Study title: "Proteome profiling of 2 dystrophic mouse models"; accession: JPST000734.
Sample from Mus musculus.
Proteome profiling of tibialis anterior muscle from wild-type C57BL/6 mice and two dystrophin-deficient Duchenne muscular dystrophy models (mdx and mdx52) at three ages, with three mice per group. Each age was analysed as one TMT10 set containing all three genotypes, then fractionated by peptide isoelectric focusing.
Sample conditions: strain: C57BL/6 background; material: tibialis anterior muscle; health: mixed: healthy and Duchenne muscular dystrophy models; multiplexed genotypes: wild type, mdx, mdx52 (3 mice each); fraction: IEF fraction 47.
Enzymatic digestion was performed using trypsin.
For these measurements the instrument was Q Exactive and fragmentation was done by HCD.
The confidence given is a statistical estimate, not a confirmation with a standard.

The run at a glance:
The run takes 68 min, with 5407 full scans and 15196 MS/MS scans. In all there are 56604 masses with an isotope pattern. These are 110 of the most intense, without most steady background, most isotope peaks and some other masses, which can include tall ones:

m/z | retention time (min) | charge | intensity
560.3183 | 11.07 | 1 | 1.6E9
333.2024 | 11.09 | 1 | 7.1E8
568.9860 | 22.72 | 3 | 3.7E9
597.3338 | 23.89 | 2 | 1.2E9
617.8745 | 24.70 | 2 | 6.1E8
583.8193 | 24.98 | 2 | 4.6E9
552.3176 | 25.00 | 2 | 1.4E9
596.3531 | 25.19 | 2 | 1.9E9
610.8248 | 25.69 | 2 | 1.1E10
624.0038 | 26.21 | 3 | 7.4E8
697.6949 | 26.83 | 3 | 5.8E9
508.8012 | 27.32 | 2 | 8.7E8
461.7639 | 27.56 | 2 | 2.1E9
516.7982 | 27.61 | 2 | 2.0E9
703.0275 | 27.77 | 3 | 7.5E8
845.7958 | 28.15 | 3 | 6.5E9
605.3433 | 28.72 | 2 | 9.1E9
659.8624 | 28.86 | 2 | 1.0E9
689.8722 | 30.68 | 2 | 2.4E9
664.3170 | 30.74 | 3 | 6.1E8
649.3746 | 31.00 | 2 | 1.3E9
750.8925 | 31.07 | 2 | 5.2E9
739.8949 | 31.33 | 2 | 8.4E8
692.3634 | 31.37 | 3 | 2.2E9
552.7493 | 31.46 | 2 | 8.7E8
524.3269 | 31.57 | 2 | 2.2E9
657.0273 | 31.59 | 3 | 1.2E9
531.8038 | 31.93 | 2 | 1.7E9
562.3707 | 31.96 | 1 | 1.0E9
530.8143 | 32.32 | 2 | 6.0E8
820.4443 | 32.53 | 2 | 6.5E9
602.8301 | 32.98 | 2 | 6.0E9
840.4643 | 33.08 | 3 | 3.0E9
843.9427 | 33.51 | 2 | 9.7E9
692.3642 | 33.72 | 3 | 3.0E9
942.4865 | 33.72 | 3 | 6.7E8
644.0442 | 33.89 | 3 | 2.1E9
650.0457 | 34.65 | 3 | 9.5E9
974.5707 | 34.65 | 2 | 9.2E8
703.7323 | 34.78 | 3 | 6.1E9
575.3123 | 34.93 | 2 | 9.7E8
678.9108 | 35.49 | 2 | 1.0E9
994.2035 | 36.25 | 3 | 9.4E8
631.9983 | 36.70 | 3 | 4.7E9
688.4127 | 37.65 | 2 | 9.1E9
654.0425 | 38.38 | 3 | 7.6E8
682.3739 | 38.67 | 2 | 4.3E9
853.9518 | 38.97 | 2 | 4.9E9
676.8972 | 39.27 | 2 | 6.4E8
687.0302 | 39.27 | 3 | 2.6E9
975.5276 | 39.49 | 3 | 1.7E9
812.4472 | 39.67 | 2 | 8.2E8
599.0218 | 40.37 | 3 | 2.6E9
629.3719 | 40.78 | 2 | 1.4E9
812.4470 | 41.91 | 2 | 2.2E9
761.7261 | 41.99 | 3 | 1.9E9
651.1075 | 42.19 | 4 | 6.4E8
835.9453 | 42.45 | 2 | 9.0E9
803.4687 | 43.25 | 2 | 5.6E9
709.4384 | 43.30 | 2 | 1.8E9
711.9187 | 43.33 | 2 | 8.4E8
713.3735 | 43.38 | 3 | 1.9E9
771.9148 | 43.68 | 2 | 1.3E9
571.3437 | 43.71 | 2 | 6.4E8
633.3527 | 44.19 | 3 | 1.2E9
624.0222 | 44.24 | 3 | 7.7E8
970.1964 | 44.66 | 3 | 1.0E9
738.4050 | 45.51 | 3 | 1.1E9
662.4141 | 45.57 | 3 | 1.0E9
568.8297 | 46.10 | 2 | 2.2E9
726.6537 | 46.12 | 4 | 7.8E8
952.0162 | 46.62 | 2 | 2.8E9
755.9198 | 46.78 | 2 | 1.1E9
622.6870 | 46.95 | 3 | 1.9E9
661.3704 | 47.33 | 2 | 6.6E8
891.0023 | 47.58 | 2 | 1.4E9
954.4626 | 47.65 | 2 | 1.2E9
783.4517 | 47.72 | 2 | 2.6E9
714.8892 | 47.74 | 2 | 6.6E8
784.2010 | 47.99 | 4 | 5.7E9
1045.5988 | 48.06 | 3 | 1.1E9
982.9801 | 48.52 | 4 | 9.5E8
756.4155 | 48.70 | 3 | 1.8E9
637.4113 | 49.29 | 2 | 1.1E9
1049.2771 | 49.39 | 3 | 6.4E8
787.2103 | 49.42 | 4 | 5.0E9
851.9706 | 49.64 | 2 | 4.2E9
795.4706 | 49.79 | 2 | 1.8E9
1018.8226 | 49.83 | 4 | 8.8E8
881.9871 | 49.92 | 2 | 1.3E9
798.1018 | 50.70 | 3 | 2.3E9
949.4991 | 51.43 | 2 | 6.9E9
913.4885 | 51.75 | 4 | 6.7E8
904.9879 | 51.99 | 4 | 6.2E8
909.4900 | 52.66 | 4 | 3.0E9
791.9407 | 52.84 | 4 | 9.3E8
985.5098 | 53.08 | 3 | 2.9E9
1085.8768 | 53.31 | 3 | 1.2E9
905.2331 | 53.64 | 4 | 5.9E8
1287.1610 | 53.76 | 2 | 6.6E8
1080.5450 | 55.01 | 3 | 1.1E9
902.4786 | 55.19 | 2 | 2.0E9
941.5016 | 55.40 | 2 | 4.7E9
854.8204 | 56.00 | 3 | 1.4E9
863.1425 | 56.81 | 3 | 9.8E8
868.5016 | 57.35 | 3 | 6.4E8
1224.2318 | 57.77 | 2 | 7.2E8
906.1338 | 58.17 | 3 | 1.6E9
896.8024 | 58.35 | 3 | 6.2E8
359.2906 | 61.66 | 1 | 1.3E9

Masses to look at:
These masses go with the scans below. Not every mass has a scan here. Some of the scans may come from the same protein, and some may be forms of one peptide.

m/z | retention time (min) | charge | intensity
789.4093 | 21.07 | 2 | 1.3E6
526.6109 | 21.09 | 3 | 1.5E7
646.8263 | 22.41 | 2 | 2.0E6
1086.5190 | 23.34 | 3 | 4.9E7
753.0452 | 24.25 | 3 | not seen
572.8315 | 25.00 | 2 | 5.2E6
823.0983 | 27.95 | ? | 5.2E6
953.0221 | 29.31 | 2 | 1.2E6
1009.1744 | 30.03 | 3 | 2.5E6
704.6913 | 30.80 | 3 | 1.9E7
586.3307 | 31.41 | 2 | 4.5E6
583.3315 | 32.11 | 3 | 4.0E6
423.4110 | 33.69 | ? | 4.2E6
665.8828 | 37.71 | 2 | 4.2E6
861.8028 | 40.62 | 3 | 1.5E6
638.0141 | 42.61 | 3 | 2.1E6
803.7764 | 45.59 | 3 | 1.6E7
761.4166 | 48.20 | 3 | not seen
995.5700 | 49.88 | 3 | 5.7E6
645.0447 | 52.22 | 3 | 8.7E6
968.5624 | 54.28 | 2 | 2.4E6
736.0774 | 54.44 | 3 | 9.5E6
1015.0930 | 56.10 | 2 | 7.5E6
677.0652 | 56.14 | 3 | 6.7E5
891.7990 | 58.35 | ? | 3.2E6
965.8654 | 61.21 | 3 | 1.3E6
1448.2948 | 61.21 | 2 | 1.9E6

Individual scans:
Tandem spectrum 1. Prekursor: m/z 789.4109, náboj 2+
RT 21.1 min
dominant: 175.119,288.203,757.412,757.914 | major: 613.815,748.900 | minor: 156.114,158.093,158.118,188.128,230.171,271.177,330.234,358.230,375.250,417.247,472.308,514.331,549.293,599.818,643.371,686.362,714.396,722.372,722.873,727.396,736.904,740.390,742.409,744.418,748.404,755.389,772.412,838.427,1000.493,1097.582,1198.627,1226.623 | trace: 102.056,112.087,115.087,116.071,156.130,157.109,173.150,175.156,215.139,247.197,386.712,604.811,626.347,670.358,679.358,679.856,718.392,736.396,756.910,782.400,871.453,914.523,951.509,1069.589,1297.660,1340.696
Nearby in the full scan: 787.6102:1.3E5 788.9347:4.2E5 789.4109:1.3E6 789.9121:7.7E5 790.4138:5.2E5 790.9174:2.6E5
Peptide: (+229.16)-QREEM(+15.99)LEEIR (99%)
Source protein: Isoform 2 of Leucine-rich repeat flightless-interacting protein 1 (Lrrfip1, Q3UZ39-2) (or a close relative)
Peaks accounted for: 102.056 -> immonium E | 112.087 -> immonium R-NH3 | 157.109 -> y1-H2O | 158.093 -> y1-NH3 | 175.119 -> y1 | 230.171 -> cleaved tag | 271.177 -> y2-NH3 | 288.203 -> y2 | 330.234 -> a1 | 358.230 -> b1 | 417.247 -> y3 | 514.331 -> b2 | 626.347 -> b3-NH3 | 643.371 -> b3 | 742.409 -> y6-CH4SO | 744.418 -> a4 | 755.389 -> b4-NH3 | 757.412 -> parent-CH4SO^2+ | 757.914 -> parent-CH4SO^2+ isotope | 772.412 -> b4 | 871.453 -> y7-CH4SO | 1000.493 -> y8-CH4SO | 1097.582 -> b7-CH4SO | 1226.623 -> b8-CH4SO

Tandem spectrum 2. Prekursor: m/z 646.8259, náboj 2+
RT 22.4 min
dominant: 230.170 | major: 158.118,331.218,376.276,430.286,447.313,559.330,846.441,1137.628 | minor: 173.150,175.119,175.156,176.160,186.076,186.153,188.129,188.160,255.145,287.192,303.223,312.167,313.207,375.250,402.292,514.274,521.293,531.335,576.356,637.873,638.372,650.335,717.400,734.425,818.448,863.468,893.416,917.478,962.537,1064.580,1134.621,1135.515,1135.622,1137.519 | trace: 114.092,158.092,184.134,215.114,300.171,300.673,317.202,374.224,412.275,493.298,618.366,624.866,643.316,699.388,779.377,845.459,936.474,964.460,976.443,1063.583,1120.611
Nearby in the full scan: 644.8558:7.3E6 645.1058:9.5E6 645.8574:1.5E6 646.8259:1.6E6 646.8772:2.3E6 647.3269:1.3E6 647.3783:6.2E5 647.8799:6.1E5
Peptide: (+229.16)-SGFEEGGAGPR (90%)
Source protein: GRB10-interacting GYF protein 1 (Gigyf1, Q99MR1)
Peaks accounted for: 158.092 -> y1-NH3 | 175.119 -> y1 | 230.170 -> cleaved tag | 255.145 -> y2-NH3 | 312.167 -> y3-NH3 | 317.202 -> b1 | 374.224 -> b2 | 493.298 -> a3 | 514.274 -> y6 | 521.293 -> b3 | 643.316 -> y7 | 650.335 -> b4 | 779.377 -> b5 | 893.416 -> b7 | 964.460 -> b8 | 976.443 -> y10
Likely co-fragmented peptide: (+229.16)-TVESAEAK(+229.16) (2+), giving 376.276 -> y1 | 430.286 -> b2 | 447.313 -> y2 | 559.330 -> b3 | 576.356 -> y3 | 717.400 -> b5 | 734.425 -> y5 | 846.441 -> b6 | 863.468 -> y6 | 917.478 -> b7 | 962.537 -> y7

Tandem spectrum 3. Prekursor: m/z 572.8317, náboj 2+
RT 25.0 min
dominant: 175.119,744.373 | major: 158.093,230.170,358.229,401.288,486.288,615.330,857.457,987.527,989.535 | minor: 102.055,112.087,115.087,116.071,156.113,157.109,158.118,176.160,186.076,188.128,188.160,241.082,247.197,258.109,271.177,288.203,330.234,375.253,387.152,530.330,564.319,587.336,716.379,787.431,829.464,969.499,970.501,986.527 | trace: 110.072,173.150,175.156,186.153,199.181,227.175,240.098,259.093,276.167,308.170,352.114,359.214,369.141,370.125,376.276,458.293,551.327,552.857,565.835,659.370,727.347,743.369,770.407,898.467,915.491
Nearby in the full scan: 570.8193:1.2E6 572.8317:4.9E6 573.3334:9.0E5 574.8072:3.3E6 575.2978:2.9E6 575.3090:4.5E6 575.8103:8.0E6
Peptide: (+229.16)-QQEEILR (99%)
Source protein: GRB10-interacting GYF protein 2 (Gigyf2, Q6Y7W8) (or a close relative)
Peaks accounted for: 102.055 -> immonium E | 112.087 -> immonium R-NH3 | 157.109 -> y1-H2O | 158.093 -> y1-NH3 | 175.119 -> y1 | 199.181 -> internal IL-CO | 227.175 -> internal IL | 230.170 -> cleaved tag | 240.098 -> internal QE-H2O | 241.082 -> internal EE-H2O | 258.109 -> internal QE | 259.093 -> internal EE | 271.177 -> y2-NH3 | 288.203 -> y2 | 330.234 -> a1 | 358.229 -> b1 | 369.141 -> internal QEE-H2O | 387.152 -> internal QEE | 401.288 -> y3 | 458.293 -> a2 | 486.288 -> b2 | 530.330 -> y4 | 564.319 -> parent-NH3^2+ | 587.336 -> a3 | 615.330 -> b3 | 659.370 -> y5 | 716.379 -> a4 | 727.347 -> b4-NH3 | 744.373 -> b4 | 770.407 -> y6-NH3 | 787.431 -> y6 | 829.464 -> a5 | 857.457 -> b5

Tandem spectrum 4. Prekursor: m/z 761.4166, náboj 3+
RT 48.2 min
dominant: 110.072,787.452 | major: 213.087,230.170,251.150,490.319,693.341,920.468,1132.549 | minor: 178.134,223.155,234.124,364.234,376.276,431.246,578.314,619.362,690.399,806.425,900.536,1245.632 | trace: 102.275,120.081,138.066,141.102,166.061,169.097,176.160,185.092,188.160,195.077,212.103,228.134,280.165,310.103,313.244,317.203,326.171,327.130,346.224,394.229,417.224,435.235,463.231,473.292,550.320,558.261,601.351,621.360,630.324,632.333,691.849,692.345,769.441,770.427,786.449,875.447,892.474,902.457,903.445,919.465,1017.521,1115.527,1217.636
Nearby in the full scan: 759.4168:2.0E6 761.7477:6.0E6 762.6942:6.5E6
Peptide: (+229.16)-SNFDLNPDLHLPAENK(+229.16) (90%)
Source protein: Nardilysin (Nrdc, Q8BHG1)
Peaks accounted for: 110.072 -> immonium H | 120.081 -> immonium F | 141.102 -> internal PA-CO | 169.097 -> internal PA | 185.092 -> internal PD-CO | 212.103 -> internal NP | 213.087 -> internal PD | 223.155 -> internal LH-CO | 228.134 -> internal LN | 230.170 -> cleaved tag | 251.150 -> internal LH | 317.203 -> b1 | 326.171 -> internal PDL | 327.130 -> internal NPD | 364.234 -> internal LHL | 376.276 -> y1 | 394.229 -> y5^2+ | 431.246 -> b2 | 463.231 -> internal PDLH | 473.292 -> y2-NH3 | 490.319 -> y2 | 550.320 -> a3 | 578.314 -> b3 | 601.351 -> y3-H2O | 619.362 -> y3 | 690.399 -> y4 | 691.849 -> b10^2+ | 693.341 -> b4 | 769.441 -> y5-H2O | 770.427 -> y5-NH3 | 786.449 -> y12-H2O^2+ | 787.452 -> y5 | 806.425 -> b5 | 892.474 -> a6 | 900.536 -> y6 | 902.457 -> b6-H2O | 903.445 -> b6-NH3 | 920.468 -> b6 | 1017.521 -> b7 | 1115.527 -> b8-NH3 | 1132.549 -> b8 | 1217.636 -> a9 | 1245.632 -> b9

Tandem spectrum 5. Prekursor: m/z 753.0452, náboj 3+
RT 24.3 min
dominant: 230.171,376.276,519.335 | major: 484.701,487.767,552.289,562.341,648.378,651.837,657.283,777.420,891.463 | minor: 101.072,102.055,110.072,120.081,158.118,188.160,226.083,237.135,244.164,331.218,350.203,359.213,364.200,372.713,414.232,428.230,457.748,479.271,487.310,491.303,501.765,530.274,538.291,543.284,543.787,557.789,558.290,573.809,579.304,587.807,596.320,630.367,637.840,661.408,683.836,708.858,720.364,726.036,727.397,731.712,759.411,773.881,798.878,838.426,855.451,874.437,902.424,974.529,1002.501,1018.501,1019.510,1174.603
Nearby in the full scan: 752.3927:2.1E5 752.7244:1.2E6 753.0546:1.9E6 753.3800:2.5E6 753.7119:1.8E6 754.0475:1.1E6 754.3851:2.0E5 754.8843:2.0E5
Peptide: (+229.16)-ERM(+15.99)EQFTAQNEEE(+14.02)K(+229.16) (85%) / (+229.16)-ERM(+15.99)EQFTAQNEE(+14.02)EK(+229.16) (5%)
The peaks do not settle the modification site.
Source protein: Synaptopodin-2 (Synpo2, Q91YE8)
Peaks accounted for (best match): 101.072 -> immonium Q | 102.055 -> immonium E | 120.081 -> immonium F | 230.171 -> cleaved tag | 331.218 -> a1 | 359.213 -> b1 | 376.276 -> y1 | 519.335 -> y2 | 630.367 -> y3-H2O | 648.378 -> y3 | 683.836 -> b9^2+ | 727.397 -> b4-CH4SO | 731.712 -> parent-CH4SO^3+ | 759.411 -> y4-H2O | 777.420 -> y4 | 855.451 -> b5-CH4SO | 874.437 -> y5-NH3 | 891.463 -> y5 | 902.424 -> b5-NH3 | 1002.501 -> y6-NH3 | 1174.603 -> b8-CH4SO

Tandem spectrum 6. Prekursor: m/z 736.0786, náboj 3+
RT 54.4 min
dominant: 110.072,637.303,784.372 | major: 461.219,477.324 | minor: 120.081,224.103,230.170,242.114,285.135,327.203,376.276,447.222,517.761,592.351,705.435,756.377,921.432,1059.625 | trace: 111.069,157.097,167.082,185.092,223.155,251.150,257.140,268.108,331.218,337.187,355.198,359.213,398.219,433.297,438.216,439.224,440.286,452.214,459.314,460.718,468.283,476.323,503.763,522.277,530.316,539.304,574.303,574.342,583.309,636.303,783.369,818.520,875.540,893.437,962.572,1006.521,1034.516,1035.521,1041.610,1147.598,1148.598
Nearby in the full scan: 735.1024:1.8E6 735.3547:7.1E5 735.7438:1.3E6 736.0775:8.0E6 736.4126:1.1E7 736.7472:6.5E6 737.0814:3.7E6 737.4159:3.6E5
Peptide: (+229.16)-EYDFHLLPSGIIN(+0.98)TK(+229.16) (99%)
Source protein: Adenylosuccinate synthetase isozyme 1 (Adss1, P28650)
Peaks accounted for: 110.072 -> immonium H | 120.081 -> immonium F | 157.097 -> internal PS-CO | 167.082 -> internal PS-H2O | 185.092 -> internal PS | 223.155 -> internal HL-CO | 224.103 -> internal PSG-H2O | 230.170 -> cleaved tag | 242.114 -> internal PSG | 251.150 -> internal HL | 257.140 -> internal FH-CO | 285.135 -> internal FH | 331.218 -> a1 | 355.198 -> internal LPSG | 359.213 -> b1 | 376.276 -> y1 | 398.219 -> internal FHL | 452.214 -> b5-H2O^2+ | 459.314 -> y2-H2O | 461.219 -> b5^2+ | 468.283 -> internal PSGII | 477.324 -> y2 | 517.761 -> b6^2+ | 522.277 -> b2 | 530.316 -> y8^2+ | 574.303 -> b7^2+ | 574.342 -> y3-H2O | 583.309 -> internal PSGIIN(+0.98) | 592.351 -> y3 | 637.303 -> b3 | 705.435 -> y4 | 756.377 -> a4 | 784.372 -> b4 | 818.520 -> y5 | 875.540 -> y6 | 893.437 -> a5 | 921.432 -> b5 | 962.572 -> y7 | 1006.521 -> a6 | 1034.516 -> b6 | 1035.521 -> b6 isotope | 1041.610 -> y8-H2O | 1059.625 -> y8 | 1147.598 -> b7 | 1148.598 -> b7 isotope

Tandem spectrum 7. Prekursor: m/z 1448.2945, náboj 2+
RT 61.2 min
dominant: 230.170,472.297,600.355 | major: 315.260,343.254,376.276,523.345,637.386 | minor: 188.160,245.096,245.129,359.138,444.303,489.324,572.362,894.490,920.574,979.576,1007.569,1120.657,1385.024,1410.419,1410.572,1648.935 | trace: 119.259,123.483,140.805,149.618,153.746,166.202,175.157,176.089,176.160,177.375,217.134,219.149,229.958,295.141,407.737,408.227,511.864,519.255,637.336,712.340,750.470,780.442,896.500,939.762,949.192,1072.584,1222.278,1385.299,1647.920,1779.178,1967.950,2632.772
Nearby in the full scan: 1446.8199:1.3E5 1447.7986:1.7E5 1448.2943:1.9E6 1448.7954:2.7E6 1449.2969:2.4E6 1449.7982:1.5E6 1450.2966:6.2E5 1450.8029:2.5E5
Peptide: (+229.16)-LEQPM(+15.99)NLIPFVETAM(+15.99)GLLNFK(+229.16) (90%)
Source protein: Citramalyl-CoA lyase, mitochondrial (Clybl, Q8R4N0)
Peaks accounted for: 217.134 -> internal PF-CO | 230.170 -> cleaved tag | 245.096 -> internal PM(+15.99) | 245.129 -> internal PF | 315.260 -> a1 | 343.254 -> b1 | 359.138 -> internal PM(+15.99)N | 376.276 -> y1 | 444.303 -> a2 | 472.297 -> b2 | 523.345 -> y2 | 572.362 -> a3 | 600.355 -> b3 | 637.386 -> y3 | 750.470 -> y4 | 780.442 -> b5-CH4SO | 894.490 -> b6-CH4SO | 920.574 -> y6 | 1007.569 -> b7-CH4SO | 1120.657 -> b8-CH4SO | 1647.920 -> y13-CH4SO | 1648.935 -> y13-CH4SO isotope

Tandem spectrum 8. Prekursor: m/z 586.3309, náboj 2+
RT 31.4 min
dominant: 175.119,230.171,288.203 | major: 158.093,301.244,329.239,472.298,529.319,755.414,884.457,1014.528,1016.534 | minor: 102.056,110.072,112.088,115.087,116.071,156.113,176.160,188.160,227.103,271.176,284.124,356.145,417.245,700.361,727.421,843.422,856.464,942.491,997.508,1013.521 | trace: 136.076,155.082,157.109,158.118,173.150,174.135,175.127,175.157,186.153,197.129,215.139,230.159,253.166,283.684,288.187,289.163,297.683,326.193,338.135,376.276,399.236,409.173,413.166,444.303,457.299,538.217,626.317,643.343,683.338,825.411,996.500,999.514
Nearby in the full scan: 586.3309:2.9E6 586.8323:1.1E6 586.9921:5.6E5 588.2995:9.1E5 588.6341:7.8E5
Peptide: (+229.16)-VE(+14.02)GPEEIR (90%)
Source protein: Citramalyl-CoA lyase, mitochondrial (Clybl, Q8R4N0)
Peaks accounted for: 102.056 -> immonium E | 112.088 -> immonium R-NH3 | 155.082 -> internal GP | 157.109 -> y1-H2O | 158.093 -> y1-NH3 | 175.119 -> y1 | 227.103 -> internal PE | 230.171 -> cleaved tag | 271.176 -> y2-NH3 | 284.124 -> internal GPE | 288.203 -> y2 | 301.244 -> a1 | 329.239 -> b1 | 338.135 -> internal PEE-H2O | 356.145 -> internal PEE | 399.236 -> y3-H2O | 413.166 -> internal GPEE | 417.245 -> y3 | 444.303 -> a2 | 472.298 -> b2 | 529.319 -> b3 | 626.317 -> y5-NH3 | 643.343 -> y5 | 683.338 -> y6-NH3 | 700.361 -> y6 | 727.421 -> a5 | 755.414 -> b5 | 825.411 -> y7-H2O | 843.422 -> y7 | 856.464 -> a6 | 884.457 -> b6

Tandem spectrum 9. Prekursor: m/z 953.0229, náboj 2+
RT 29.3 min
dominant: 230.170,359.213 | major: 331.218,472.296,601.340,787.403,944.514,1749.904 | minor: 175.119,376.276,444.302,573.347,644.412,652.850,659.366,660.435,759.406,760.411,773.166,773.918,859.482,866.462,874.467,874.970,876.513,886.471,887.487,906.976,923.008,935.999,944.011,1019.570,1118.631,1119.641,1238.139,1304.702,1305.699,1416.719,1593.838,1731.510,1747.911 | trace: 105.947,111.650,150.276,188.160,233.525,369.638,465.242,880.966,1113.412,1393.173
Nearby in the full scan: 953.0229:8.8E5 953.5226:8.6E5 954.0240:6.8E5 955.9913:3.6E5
Peptide: (+229.16)-ELEGEVE(+14.02)SEQK(+229.16)R (90%)
Source protein: Myosin-2 (Myh2, G3UW82)
Peaks accounted for: 175.119 -> y1 | 230.170 -> cleaved tag | 331.218 -> a1 | 359.213 -> b1 | 444.302 -> a2 | 472.296 -> b2 | 573.347 -> a3 | 601.340 -> b3 | 652.850 -> y9^2+ | 660.435 -> y3 | 759.406 -> a5 | 773.918 -> y11^2+ | 787.403 -> b5 | 859.482 -> y5-NH3 | 876.513 -> y5 | 886.471 -> b6 | 944.011 -> parent-H2O^2+ | 944.514 -> parent-NH3^2+ | 1019.570 -> y6 | 1118.631 -> y7 | 1119.641 -> y7 isotope | 1304.702 -> y9 | 1416.719 -> y10-NH3

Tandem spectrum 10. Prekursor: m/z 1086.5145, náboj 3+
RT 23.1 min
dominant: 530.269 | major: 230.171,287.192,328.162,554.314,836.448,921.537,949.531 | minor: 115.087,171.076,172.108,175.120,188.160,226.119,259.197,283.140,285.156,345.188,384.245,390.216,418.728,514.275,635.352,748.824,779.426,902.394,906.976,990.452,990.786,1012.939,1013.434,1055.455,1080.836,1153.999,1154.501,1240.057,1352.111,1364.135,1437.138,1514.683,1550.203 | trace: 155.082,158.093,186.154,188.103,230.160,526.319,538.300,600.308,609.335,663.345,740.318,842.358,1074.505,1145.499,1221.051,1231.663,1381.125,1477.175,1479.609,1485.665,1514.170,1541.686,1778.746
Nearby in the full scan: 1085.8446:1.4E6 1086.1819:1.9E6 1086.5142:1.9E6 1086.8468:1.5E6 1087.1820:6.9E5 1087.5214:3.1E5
Peptide: (+229.16)-GPP(+15.99)GPQGLPGQPGTAGEP(+15.99)GRDGNP(+15.99)GSDGQP(+15.99)GR (25%) / (+229.16)-GPP(+15.99)GPQGLPGQP(+15.99)GTAGEPGRDGNP(+15.99)GSDGQP(+15.99)GR (10%) / something unlisted (65%)
The peaks do not settle the modification site.
Source protein: Collagen alpha-1(III) chain (Col3a1, P08121), if the peptide is right
Peaks accounted for (best match): 155.082 -> internal GP | 158.093 -> y1-NH3 | 171.076 -> internal P(+15.99)G | 175.120 -> y1 | 226.119 -> internal PQ | 230.171 -> cleaved tag | 259.197 -> a1 | 283.140 -> internal GPQ | 287.192 -> b1 | 328.162 -> y3-NH3 | 345.188 -> y3 | 384.245 -> b2 | 526.319 -> a4 | 530.269 -> y5 | 554.314 -> b4 | 748.824 -> y15-H2O^2+ | 779.426 -> b6 | 836.448 -> b7 | 842.358 -> y17-NH3^2+ | 902.394 -> y9 | 921.537 -> a8 | 949.531 -> b8 | 1055.455 -> y11-H2O | 1080.836 -> parent-NH3^3+ | 1231.663 -> b11 | 1240.057 -> y26^2+ | 1381.125 -> y29^2+ | 1477.175 -> y31-H2O^2+

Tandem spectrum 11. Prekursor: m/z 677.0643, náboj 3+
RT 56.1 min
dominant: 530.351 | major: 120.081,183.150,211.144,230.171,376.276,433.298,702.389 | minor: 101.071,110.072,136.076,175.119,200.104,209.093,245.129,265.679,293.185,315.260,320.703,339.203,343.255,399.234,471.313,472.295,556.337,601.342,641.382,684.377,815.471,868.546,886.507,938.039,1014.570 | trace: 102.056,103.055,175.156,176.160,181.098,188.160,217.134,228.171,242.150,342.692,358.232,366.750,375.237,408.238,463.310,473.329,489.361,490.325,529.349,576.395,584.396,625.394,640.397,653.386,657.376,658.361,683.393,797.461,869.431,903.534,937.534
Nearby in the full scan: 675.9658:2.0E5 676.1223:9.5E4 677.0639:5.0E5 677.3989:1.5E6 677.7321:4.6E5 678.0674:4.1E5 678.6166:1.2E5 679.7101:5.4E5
Peptide: (+229.16)-LEETLAQFPLQPGK(+229.16) (99%)
Source protein: Trafficking protein particle complex subunit 9 (Trappc9, Q3U0M1)
Peaks accounted for: 101.071 -> immonium Q | 102.056 -> immonium E | 120.081 -> immonium F | 183.150 -> internal PL-CO | 200.104 -> internal AQ | 211.144 -> internal PL | 217.134 -> internal FP-CO | 230.171 -> cleaved tag | 242.150 -> internal LQ | 245.129 -> internal FP | 265.679 -> y3^2+ | 315.260 -> a1 | 339.203 -> internal PLQ | 343.255 -> b1 | 376.276 -> y1 | 433.298 -> y2 | 472.295 -> b2 | 530.351 -> y3 | 601.342 -> b3 | 640.397 -> y4-H2O | 641.382 -> y4-NH3 | 684.377 -> b4-H2O | 702.389 -> b4 | 797.461 -> b5-H2O | 815.471 -> b5 | 868.546 -> y6 | 886.507 -> b6 | 1014.570 -> b7

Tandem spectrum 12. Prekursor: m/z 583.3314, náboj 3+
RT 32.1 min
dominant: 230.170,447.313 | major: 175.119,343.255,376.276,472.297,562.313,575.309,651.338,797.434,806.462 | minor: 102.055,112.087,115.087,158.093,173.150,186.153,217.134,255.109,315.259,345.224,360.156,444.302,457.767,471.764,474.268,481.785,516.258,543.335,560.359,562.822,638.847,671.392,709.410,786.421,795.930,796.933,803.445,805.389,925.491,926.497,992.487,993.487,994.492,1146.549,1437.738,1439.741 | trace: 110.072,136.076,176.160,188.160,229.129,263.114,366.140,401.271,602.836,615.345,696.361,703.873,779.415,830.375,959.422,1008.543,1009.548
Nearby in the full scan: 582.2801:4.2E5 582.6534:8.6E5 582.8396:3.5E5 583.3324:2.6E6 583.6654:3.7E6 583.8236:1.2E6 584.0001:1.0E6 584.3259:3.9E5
Peptide: (+229.16)-IEAQN(+0.98)RPFDAK(+229.16) (99%)
Source protein: Myosin-2 (Myh2, G3UW82)
Peaks accounted for: 102.055 -> immonium E | 112.087 -> immonium R-NH3 | 230.170 -> cleaved tag | 315.259 -> a1 | 343.255 -> b1 | 360.156 -> internal PFD | 376.276 -> y1 | 444.302 -> a2 | 447.313 -> y2 | 471.764 -> b6^2+ | 472.297 -> b2 | 481.785 -> y6^2+ | 516.258 -> internal N(+0.98)RPF | 543.335 -> b3 | 638.847 -> y9^2+ | 651.338 -> b9^2+ | 671.392 -> b4 | 709.410 -> y4 | 786.421 -> b5 | 806.462 -> y5 | 925.491 -> b6-NH3 | 926.497 -> b6-NH3 isotope

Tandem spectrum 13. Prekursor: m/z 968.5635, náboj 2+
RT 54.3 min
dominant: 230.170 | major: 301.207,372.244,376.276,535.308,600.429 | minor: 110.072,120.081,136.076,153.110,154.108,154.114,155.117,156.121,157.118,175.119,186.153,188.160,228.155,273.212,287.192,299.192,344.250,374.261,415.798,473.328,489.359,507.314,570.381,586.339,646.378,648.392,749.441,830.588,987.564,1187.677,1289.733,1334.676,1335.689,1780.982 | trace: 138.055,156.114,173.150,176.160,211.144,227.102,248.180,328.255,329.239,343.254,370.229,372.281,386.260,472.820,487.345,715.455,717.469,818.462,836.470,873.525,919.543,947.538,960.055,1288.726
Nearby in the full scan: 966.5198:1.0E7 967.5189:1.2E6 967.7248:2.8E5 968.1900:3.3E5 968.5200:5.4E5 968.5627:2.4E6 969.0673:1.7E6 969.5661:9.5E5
Peptide: (+229.16)-AAYLQ(+0.98)GLNSADLLK(+229.16) (95%)
Source protein: Myosin-2 (Myh2, G3UW82)
Peaks accounted for: 136.076 -> immonium Y | 230.170 -> cleaved tag | 273.212 -> a1 | 301.207 -> b1 | 344.250 -> a2 | 372.244 -> b2 | 376.276 -> y1 | 489.359 -> y2 | 507.314 -> a3 | 535.308 -> b3 | 648.392 -> b4 | 717.469 -> y4 | 818.462 -> y13^2+ | 919.543 -> a7 | 947.538 -> b7 | 960.055 -> parent-NH3^2+ | 1288.726 -> y10 | 1289.733 -> y10 isotope | 1334.676 -> b11 | 1335.689 -> b11 isotope

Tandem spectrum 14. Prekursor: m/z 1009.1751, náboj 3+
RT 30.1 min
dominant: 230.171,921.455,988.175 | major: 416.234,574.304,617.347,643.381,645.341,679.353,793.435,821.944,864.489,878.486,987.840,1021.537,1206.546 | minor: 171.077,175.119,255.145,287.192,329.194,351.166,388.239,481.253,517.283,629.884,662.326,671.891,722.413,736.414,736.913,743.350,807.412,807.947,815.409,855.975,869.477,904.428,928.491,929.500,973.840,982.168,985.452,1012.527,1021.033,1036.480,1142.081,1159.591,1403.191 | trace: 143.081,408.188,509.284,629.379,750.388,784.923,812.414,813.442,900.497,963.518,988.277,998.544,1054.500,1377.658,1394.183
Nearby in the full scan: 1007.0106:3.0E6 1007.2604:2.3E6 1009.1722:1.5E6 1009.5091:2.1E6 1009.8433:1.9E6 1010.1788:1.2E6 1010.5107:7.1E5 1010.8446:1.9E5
Peptide: (+229.16)-GETGAP(+15.99)GLK(+229.16)GENGLP(+15.99)GDNGAP(+15.99)GPM(+15.99)GPR (60%) / (+229.16)-GETGAP(+15.99)GLK(+229.16)GENGLP(+15.99)GDNGAP(+15.99)GP(+15.99)MGPR (10%) / something unlisted (30%)
The peaks do not settle the modification site.
Source protein: Collagen alpha-1(III) chain (Col3a1, P08121), if the peptide is right
Peaks accounted for (best match): 175.119 -> y1 | 230.171 -> cleaved tag | 255.145 -> y2-NH3 | 287.192 -> b1 | 329.194 -> y3 | 388.239 -> a2 | 416.234 -> b2 | 509.284 -> y5-CH4SO | 517.283 -> b3 | 574.304 -> b4 | 617.347 -> a5 | 643.381 -> b9^2+ | 645.341 -> b5 | 671.891 -> b10^2+ | 679.353 -> y7-CH4SO | 736.414 -> b11^2+ | 736.913 -> b11^2+ isotope | 743.350 -> y7 | 750.388 -> y8-CH4SO | 784.923 -> b12-NH3^2+ | 793.435 -> b12^2+ | 807.412 -> y9-CH4SO | 815.409 -> b7 | 821.944 -> b13^2+ | 869.477 -> b14-H2O^2+ | 878.486 -> b14^2+ | 900.497 -> a8 | 921.455 -> y10-CH4SO | 928.491 -> b8 | 963.518 -> b16^2+ | 985.452 -> y10 | 987.840 -> parent-CH4SO^3+ | 988.175 -> parent-CH4SO^3+ isotope | 1012.527 -> b17-NH3^2+ | 1021.033 -> b17^2+ | 1021.537 -> b17^2+ isotope | 1036.480 -> y11-CH4SO | 1142.081 -> b20^2+ | 1206.546 -> y13-CH4SO

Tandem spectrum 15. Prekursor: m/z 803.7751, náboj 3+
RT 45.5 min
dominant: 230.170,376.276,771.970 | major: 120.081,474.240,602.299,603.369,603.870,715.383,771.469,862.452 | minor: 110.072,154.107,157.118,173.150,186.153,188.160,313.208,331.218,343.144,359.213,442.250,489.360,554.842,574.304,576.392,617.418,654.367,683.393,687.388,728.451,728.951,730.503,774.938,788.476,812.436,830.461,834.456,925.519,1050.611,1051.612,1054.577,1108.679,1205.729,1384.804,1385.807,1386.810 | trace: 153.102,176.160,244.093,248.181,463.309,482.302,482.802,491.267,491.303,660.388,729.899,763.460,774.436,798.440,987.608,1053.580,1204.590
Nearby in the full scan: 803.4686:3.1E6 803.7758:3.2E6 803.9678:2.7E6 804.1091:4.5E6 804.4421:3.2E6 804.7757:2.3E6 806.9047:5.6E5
Peptide: (+229.16)-EDQIFPMNPPK(+229.16)YDK(+229.16) (99%)
Source protein: Myosin-2 (Myh2, G3UW82)
Peaks accounted for: 120.081 -> immonium F | 230.170 -> cleaved tag | 331.218 -> a1 | 343.144 -> internal PMN | 359.213 -> b1 | 376.276 -> y1 | 474.240 -> b2 | 491.303 -> y2 | 554.842 -> y5^2+ | 574.304 -> a3 | 602.299 -> b3 | 603.369 -> y6^2+ | 603.870 -> y6^2+ isotope | 654.367 -> y3 | 660.388 -> y7^2+ | 687.388 -> a4 | 715.383 -> b4 | 774.436 -> y9^2+ | 774.938 -> y9^2+ isotope | 830.461 -> internal PPK(+229.16)YD | 834.456 -> a5 | 862.452 -> b5 | 1108.679 -> y5 | 1204.590 -> b8 | 1205.729 -> y6

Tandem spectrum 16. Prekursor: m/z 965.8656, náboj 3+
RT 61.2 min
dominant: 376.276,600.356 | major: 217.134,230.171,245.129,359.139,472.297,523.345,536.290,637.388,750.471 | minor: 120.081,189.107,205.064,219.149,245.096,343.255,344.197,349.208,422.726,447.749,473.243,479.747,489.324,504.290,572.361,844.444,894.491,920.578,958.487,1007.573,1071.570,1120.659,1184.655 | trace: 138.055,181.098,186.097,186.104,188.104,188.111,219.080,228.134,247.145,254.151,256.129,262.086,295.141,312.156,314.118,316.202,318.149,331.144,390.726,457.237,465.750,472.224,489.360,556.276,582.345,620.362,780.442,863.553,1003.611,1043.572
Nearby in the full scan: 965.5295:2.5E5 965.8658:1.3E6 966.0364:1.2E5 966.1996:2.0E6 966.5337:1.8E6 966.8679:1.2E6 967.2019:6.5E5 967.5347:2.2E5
Same neutral mass as scan 7, in a different charge state and at about the same time. Shared peaks include that scan's b1, b2, b3, y1, y2, y3, y4 and y6.
Peptide: (+229.16)-LEQPM(+15.99)NLIPFVETAM(+15.99)GLLNFK(+229.16) (98%)
Source protein: Citramalyl-CoA lyase, mitochondrial (Clybl, Q8R4N0)
Peaks accounted for: 120.081 -> immonium F | 205.064 -> internal M(+15.99)G | 217.134 -> internal PF-CO | 219.080 -> internal AM(+15.99) | 219.149 -> internal FV-CO | 228.134 -> internal NL | 230.171 -> cleaved tag | 245.096 -> internal PM(+15.99) | 245.129 -> internal PF | 247.145 -> internal FV | 262.086 -> internal M(+15.99)N | 318.149 -> internal M(+15.99)GL | 343.255 -> b1 | 344.197 -> internal PFV | 359.139 -> internal PM(+15.99)N | 376.276 -> y1 | 472.224 -> internal PM(+15.99)NL | 472.297 -> b2 | 473.243 -> internal PFVE | 523.345 -> y2 | 572.361 -> a3 | 582.345 -> b3-H2O | 600.356 -> b3 | 637.388 -> y3 | 750.471 -> y4 | 780.442 -> b5-CH4SO | 844.444 -> b5 | 863.553 -> y5 | 894.491 -> b6-CH4SO | 920.578 -> y6 | 958.487 -> b6 | 1003.611 -> y7-CH4SO | 1007.573 -> b7-CH4SO | 1043.572 -> a7 | 1071.570 -> b7 | 1120.659 -> b8-CH4SO | 1184.655 -> b8

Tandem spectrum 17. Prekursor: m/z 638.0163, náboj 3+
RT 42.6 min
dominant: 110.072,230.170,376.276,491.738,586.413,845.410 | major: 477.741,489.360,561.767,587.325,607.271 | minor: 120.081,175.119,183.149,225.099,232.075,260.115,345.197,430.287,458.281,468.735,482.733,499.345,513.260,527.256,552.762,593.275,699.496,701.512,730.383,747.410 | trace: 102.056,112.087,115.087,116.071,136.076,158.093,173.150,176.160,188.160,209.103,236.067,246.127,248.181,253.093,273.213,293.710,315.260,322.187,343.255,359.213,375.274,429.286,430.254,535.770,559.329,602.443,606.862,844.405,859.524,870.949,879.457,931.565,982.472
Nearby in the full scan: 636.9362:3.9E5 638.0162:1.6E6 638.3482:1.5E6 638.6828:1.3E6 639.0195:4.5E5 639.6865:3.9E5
Peptide: (+229.16)-DLEE(+14.02)DHAC(+57.02)IPIK(+229.16) (90%)
Source protein: Elongation factor 2 (Eef2, P58252)
Peaks accounted for: 102.056 -> immonium E | 110.072 -> immonium H | 209.103 -> internal HA | 225.099 -> internal DH-CO | 230.170 -> cleaved tag | 232.075 -> internal AC(+57.02) | 253.093 -> internal DH | 293.710 -> y3^2+ | 345.197 -> b1 | 376.276 -> y1 | 430.287 -> a2 | 458.281 -> b2 | 482.733 -> b6-H2O^2+ | 489.360 -> y2 | 491.738 -> b6^2+ | 527.256 -> b7^2+ | 559.329 -> a3 | 586.413 -> y3 | 587.325 -> b3 | 607.271 -> b8^2+ | 699.496 -> y4 | 730.383 -> b4 | 845.410 -> b5 | 859.524 -> y5 | 982.472 -> b6

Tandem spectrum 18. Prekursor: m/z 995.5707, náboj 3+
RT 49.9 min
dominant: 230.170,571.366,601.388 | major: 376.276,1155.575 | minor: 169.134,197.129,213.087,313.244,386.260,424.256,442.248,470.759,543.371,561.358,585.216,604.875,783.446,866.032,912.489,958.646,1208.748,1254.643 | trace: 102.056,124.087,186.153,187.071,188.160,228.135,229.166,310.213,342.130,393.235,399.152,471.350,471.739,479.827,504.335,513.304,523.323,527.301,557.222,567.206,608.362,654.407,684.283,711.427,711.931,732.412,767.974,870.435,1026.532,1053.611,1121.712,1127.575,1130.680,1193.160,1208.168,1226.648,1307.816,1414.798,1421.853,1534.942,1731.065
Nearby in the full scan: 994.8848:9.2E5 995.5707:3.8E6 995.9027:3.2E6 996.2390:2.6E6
Peptide: (+229.16)-LK(+100.02)PDEGGEVPVLNVSYK(+229.16)PQK(+229.16) (90%)
Source protein: ATP-binding cassette sub-family E member 1 (Abce1, P61222)
Peaks accounted for: 102.056 -> immonium E | 169.134 -> internal VP-CO | 187.071 -> internal EG | 197.129 -> internal VP | 213.087 -> internal PD | 228.135 -> internal LN | 230.170 -> cleaved tag | 310.213 -> internal PVL | 342.130 -> internal PDE | 376.276 -> y1 | 399.152 -> internal PDEG | 424.256 -> internal PVLN | 479.827 -> y4^2+ | 504.335 -> y2 | 523.323 -> internal PVLNV | 543.371 -> a2 | 561.358 -> y5^2+ | 571.366 -> b2 | 585.216 -> internal PDEGGE | 601.388 -> y3 | 604.875 -> y6^2+ | 608.362 -> internal SYK(+229.16) | 654.407 -> y7^2+ | 711.427 -> y8^2+ | 711.931 -> y8^2+ isotope | 767.974 -> y9^2+ | 783.446 -> b4 | 866.032 -> y11^2+ | 912.489 -> b5 | 958.646 -> y4 | 1026.532 -> b7 | 1121.712 -> y5 | 1127.575 -> a8 | 1155.575 -> b8 | 1208.748 -> y6 | 1226.648 -> a9 | 1254.643 -> b9 | 1307.816 -> y7 | 1421.853 -> y8 | 1534.942 -> y9 | 1731.065 -> y11

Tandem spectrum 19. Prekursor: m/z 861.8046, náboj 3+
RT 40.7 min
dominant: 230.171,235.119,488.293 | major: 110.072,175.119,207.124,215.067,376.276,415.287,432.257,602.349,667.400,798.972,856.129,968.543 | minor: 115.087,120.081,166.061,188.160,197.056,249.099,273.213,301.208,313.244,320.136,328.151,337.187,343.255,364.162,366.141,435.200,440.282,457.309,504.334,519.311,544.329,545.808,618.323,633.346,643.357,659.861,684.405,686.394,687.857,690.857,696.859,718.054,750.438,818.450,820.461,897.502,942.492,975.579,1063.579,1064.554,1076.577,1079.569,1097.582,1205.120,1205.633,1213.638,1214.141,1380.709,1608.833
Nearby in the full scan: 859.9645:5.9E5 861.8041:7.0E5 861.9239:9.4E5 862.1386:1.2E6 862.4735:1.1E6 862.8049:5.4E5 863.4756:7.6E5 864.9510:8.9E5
Peptide: (+229.16)-ARPFPD(-18.01)GLAEDIDK(+229.16)GEVSAR (30%) / (+229.16)-ARPFPDGLAE(-18.01)DIDK(+229.16)GEVSAR (5%) / something unlisted (65%)
The peaks do not settle the modification site.
Source protein: Elongation factor 2 (Eef2, P58252), if the peptide is right
Peaks accounted for (best match): 120.081 -> immonium F | 175.119 -> y1 | 230.171 -> cleaved tag | 273.213 -> a1 | 301.208 -> b1 | 432.257 -> y4 | 440.282 -> b2-NH3 | 457.309 -> b2 | 488.293 -> y7^2+ | 544.329 -> internal K(+229.16)GE | 545.808 -> y8^2+ | 602.349 -> y9^2+ | 618.323 -> y6 | 633.346 -> b10^2+ | 659.861 -> y10^2+ | 684.405 -> b4-NH3 | 690.857 -> b11^2+ | 856.129 -> parent-NH3^3+ | 975.579 -> y7 | 1076.577 -> b16^2+ | 1380.709 -> b11 | 1608.833 -> b13

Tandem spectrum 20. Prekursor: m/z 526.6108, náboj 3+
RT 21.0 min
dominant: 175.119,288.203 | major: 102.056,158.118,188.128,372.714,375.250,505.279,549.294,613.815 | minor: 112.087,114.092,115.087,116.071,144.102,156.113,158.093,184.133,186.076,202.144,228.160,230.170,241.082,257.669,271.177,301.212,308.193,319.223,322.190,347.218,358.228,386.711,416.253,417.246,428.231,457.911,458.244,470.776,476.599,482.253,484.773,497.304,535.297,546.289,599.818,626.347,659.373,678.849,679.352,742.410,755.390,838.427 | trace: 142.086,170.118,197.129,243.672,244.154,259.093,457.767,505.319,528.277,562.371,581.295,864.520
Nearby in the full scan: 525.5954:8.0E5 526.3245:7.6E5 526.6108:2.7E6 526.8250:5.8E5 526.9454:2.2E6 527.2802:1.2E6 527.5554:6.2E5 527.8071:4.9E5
The same neutral mass as scan 1, at another charge and at about the same time. Recurring here: scan 1's b1, y1, y2 and y3.
Peptide: (+229.16)-QREEM(+15.99)LEEIR (99%)
Source protein: Isoform 2 of Leucine-rich repeat flightless-interacting protein 1 (Lrrfip1, Q3UZ39-2) (or a close relative)
Peaks accounted for: 102.056 -> immonium E | 112.087 -> immonium R-NH3 | 158.093 -> y1-NH3 | 175.119 -> y1 | 230.170 -> cleaved tag | 257.669 -> b2^2+ | 271.177 -> y2-NH3 | 288.203 -> y2 | 322.190 -> b3^2+ | 358.228 -> b1 | 386.711 -> b4^2+ | 417.246 -> y3 | 497.304 -> b2-NH3 | 505.279 -> parent-CH4SO^3+ | 528.277 -> y4-H2O | 546.289 -> y4 | 581.295 -> b7^2+ | 626.347 -> b3-NH3 | 659.373 -> y5 | 742.410 -> y6-CH4SO | 755.390 -> b4-NH3

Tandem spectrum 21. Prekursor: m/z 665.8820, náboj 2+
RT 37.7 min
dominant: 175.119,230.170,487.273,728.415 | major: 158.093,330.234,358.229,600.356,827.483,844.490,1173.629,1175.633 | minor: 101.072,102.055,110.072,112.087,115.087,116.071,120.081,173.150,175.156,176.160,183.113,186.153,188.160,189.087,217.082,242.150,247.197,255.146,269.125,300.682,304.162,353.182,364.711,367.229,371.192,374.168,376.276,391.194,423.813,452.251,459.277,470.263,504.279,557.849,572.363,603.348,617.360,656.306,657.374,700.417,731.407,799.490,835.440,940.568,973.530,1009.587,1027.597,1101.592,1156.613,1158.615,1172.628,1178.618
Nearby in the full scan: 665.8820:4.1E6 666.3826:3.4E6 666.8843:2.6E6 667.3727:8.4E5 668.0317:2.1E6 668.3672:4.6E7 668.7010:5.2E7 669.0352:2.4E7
Peptide: (+229.16)-QELQVLSER (99%)
Source protein: TRIO and F-actin-binding protein (Triobp, Q99KW3)
Peaks accounted for: 101.072 -> immonium Q | 102.055 -> immonium E | 112.087 -> immonium R-NH3 | 158.093 -> y1-NH3 | 175.119 -> y1 | 189.087 -> internal SE-CO | 217.082 -> internal SE | 230.170 -> cleaved tag | 242.150 -> internal LQ | 304.162 -> y2 | 330.234 -> a1 | 353.182 -> internal ELQ-H2O | 358.229 -> b1 | 371.192 -> internal ELQ | 374.168 -> y3-NH3 | 391.194 -> y3 | 459.277 -> a2 | 470.263 -> internal ELQV | 487.273 -> b2 | 504.279 -> y4 | 572.363 -> a3 | 600.356 -> b3 | 603.348 -> y5 | 657.374 -> parent-NH3^2+ | 700.417 -> a4 | 728.415 -> b4 | 731.407 -> y6 | 799.490 -> a5 | 827.483 -> b5 | 844.490 -> y7 | 940.568 -> b6 | 973.530 -> y8 | 1009.587 -> b7-H2O | 1027.597 -> b7

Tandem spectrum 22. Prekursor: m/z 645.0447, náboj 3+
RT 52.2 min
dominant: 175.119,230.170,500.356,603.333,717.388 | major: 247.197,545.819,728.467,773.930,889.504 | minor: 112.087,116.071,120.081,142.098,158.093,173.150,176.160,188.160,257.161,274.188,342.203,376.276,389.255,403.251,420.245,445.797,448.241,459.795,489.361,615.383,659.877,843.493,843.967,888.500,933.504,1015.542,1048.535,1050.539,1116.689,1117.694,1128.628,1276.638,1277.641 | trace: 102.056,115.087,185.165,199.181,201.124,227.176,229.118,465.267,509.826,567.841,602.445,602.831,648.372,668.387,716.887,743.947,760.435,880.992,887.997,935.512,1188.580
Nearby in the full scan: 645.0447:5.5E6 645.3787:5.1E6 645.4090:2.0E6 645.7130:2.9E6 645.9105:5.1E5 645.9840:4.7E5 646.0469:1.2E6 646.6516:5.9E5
Peptide: (+229.16)-W(+31.99)K(+229.16)LGDDIDLIVR (90%)
Source protein: Eukaryotic translation initiation factor 3 subunit D (Eif3d, O70194)
Peaks accounted for: 112.087 -> immonium R-NH3 | 158.093 -> y1-NH3 | 175.119 -> y1 | 199.181 -> internal LI-CO | 201.124 -> internal DI-CO | 227.176 -> internal LI | 229.118 -> internal DI | 230.170 -> cleaved tag | 257.161 -> y2-NH3 | 274.188 -> y2 | 342.203 -> internal IDL | 403.251 -> b2^2+ | 420.245 -> a1 | 448.241 -> b1 | 459.795 -> b3^2+ | 500.356 -> y4 | 545.819 -> b5^2+ | 603.333 -> b6^2+ | 615.383 -> y5 | 659.877 -> b7^2+ | 717.388 -> b8^2+ | 728.467 -> y6 | 773.930 -> b9^2+ | 843.493 -> y7 | 1015.542 -> y9 | 1128.628 -> y10

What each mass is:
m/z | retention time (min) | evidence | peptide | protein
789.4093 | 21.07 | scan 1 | (+229.16)-QREEM(+15.99)LEEIR | Lrrfip1 (or a close relative)
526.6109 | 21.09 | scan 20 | (+229.16)-QREEM(+15.99)LEEIR | Lrrfip1 (or a close relative)
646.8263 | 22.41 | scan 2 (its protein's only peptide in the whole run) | (+229.16)-SGFEEGGAGPR | Gigyf1 (rests on one peptide)
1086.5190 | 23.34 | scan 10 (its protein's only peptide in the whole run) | (+229.16)-GPP(+15.99)GPQGLPGQPGTAGEP(+15.99)GRDGNP(+15.99)GSDGQP(+15.99)GR (only a guess) | Col3a1, if the peptide is right (rests on one peptide)
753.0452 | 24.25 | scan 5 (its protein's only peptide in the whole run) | (+229.16)-ERM(+15.99)EQFTAQNEEE(+14.02)K(+229.16) (site uncertain) | Synpo2 (rests on one peptide)
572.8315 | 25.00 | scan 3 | (+229.16)-QQEEILR | Gigyf2 (or a close relative)
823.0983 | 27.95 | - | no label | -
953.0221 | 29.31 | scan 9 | (+229.16)-ELEGEVE(+14.02)SEQK(+229.16)R | Myh2
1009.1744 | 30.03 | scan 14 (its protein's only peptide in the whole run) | (+229.16)-GETGAP(+15.99)GLK(+229.16)GENGLP(+15.99)GDNGAP(+15.99)GPM(+15.99)GPR (uncertain) | Col3a1, if the peptide is right (rests on one peptide)
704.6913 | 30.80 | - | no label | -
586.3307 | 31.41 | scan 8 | (+229.16)-VE(+14.02)GPEEIR | Clybl
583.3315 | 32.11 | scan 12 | (+229.16)-IEAQN(+0.98)RPFDAK(+229.16) | Myh2
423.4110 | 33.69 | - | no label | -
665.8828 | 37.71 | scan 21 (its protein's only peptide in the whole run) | (+229.16)-QELQVLSER | Triobp (rests on one peptide)
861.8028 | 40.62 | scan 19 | (+229.16)-ARPFPD(-18.01)GLAEDIDK(+229.16)GEVSAR (only a guess) | Eef2, if the peptide is right
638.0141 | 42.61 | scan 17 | (+229.16)-DLEE(+14.02)DHAC(+57.02)IPIK(+229.16) | Eef2
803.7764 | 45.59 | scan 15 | (+229.16)-EDQIFPMNPPK(+229.16)YDK(+229.16) | Myh2
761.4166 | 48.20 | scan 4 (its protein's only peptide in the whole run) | (+229.16)-SNFDLNPDLHLPAENK(+229.16) | Nrdc (rests on one peptide)
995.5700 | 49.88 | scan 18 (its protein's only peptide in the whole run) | (+229.16)-LK(+100.02)PDEGGEVPVLNVSYK(+229.16)PQK(+229.16) | Abce1 (rests on one peptide)
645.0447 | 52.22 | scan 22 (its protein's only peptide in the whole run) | (+229.16)-W(+31.99)K(+229.16)LGDDIDLIVR | Eif3d (rests on one peptide)
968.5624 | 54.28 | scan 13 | (+229.16)-AAYLQ(+0.98)GLNSADLLK(+229.16) | Myh2
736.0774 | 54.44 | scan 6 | (+229.16)-EYDFHLLPSGIIN(+0.98)TK(+229.16) | Adss1
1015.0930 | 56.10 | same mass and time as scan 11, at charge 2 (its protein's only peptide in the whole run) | (+229.16)-LEETLAQFPLQPGK(+229.16) | Trappc9 (rests on one peptide)
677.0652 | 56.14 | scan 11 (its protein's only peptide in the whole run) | (+229.16)-LEETLAQFPLQPGK(+229.16) | Trappc9 (rests on one peptide)
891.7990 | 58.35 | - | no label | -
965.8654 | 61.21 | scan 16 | (+229.16)-LEQPM(+15.99)NLIPFVETAM(+15.99)GLLNFK(+229.16) | Clybl
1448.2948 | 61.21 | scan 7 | (+229.16)-LEQPM(+15.99)NLIPFVETAM(+15.99)GLLNFK(+229.16) | Clybl

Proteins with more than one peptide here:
- Scans 7, 8 and 16: 2 peptides of Citramalyl-CoA lyase, mitochondrial (Clybl, Q8R4N0). These scans cover residues 136-143 and 158-178 of its 338 residues.
- Scans 9, 12, 13 and 15: 4 peptides of Myosin-2 (Myh2, G3UW82). These scans cover residues 25-35, 74-87, 387-400 and 1828-1839 of its 1942 residues.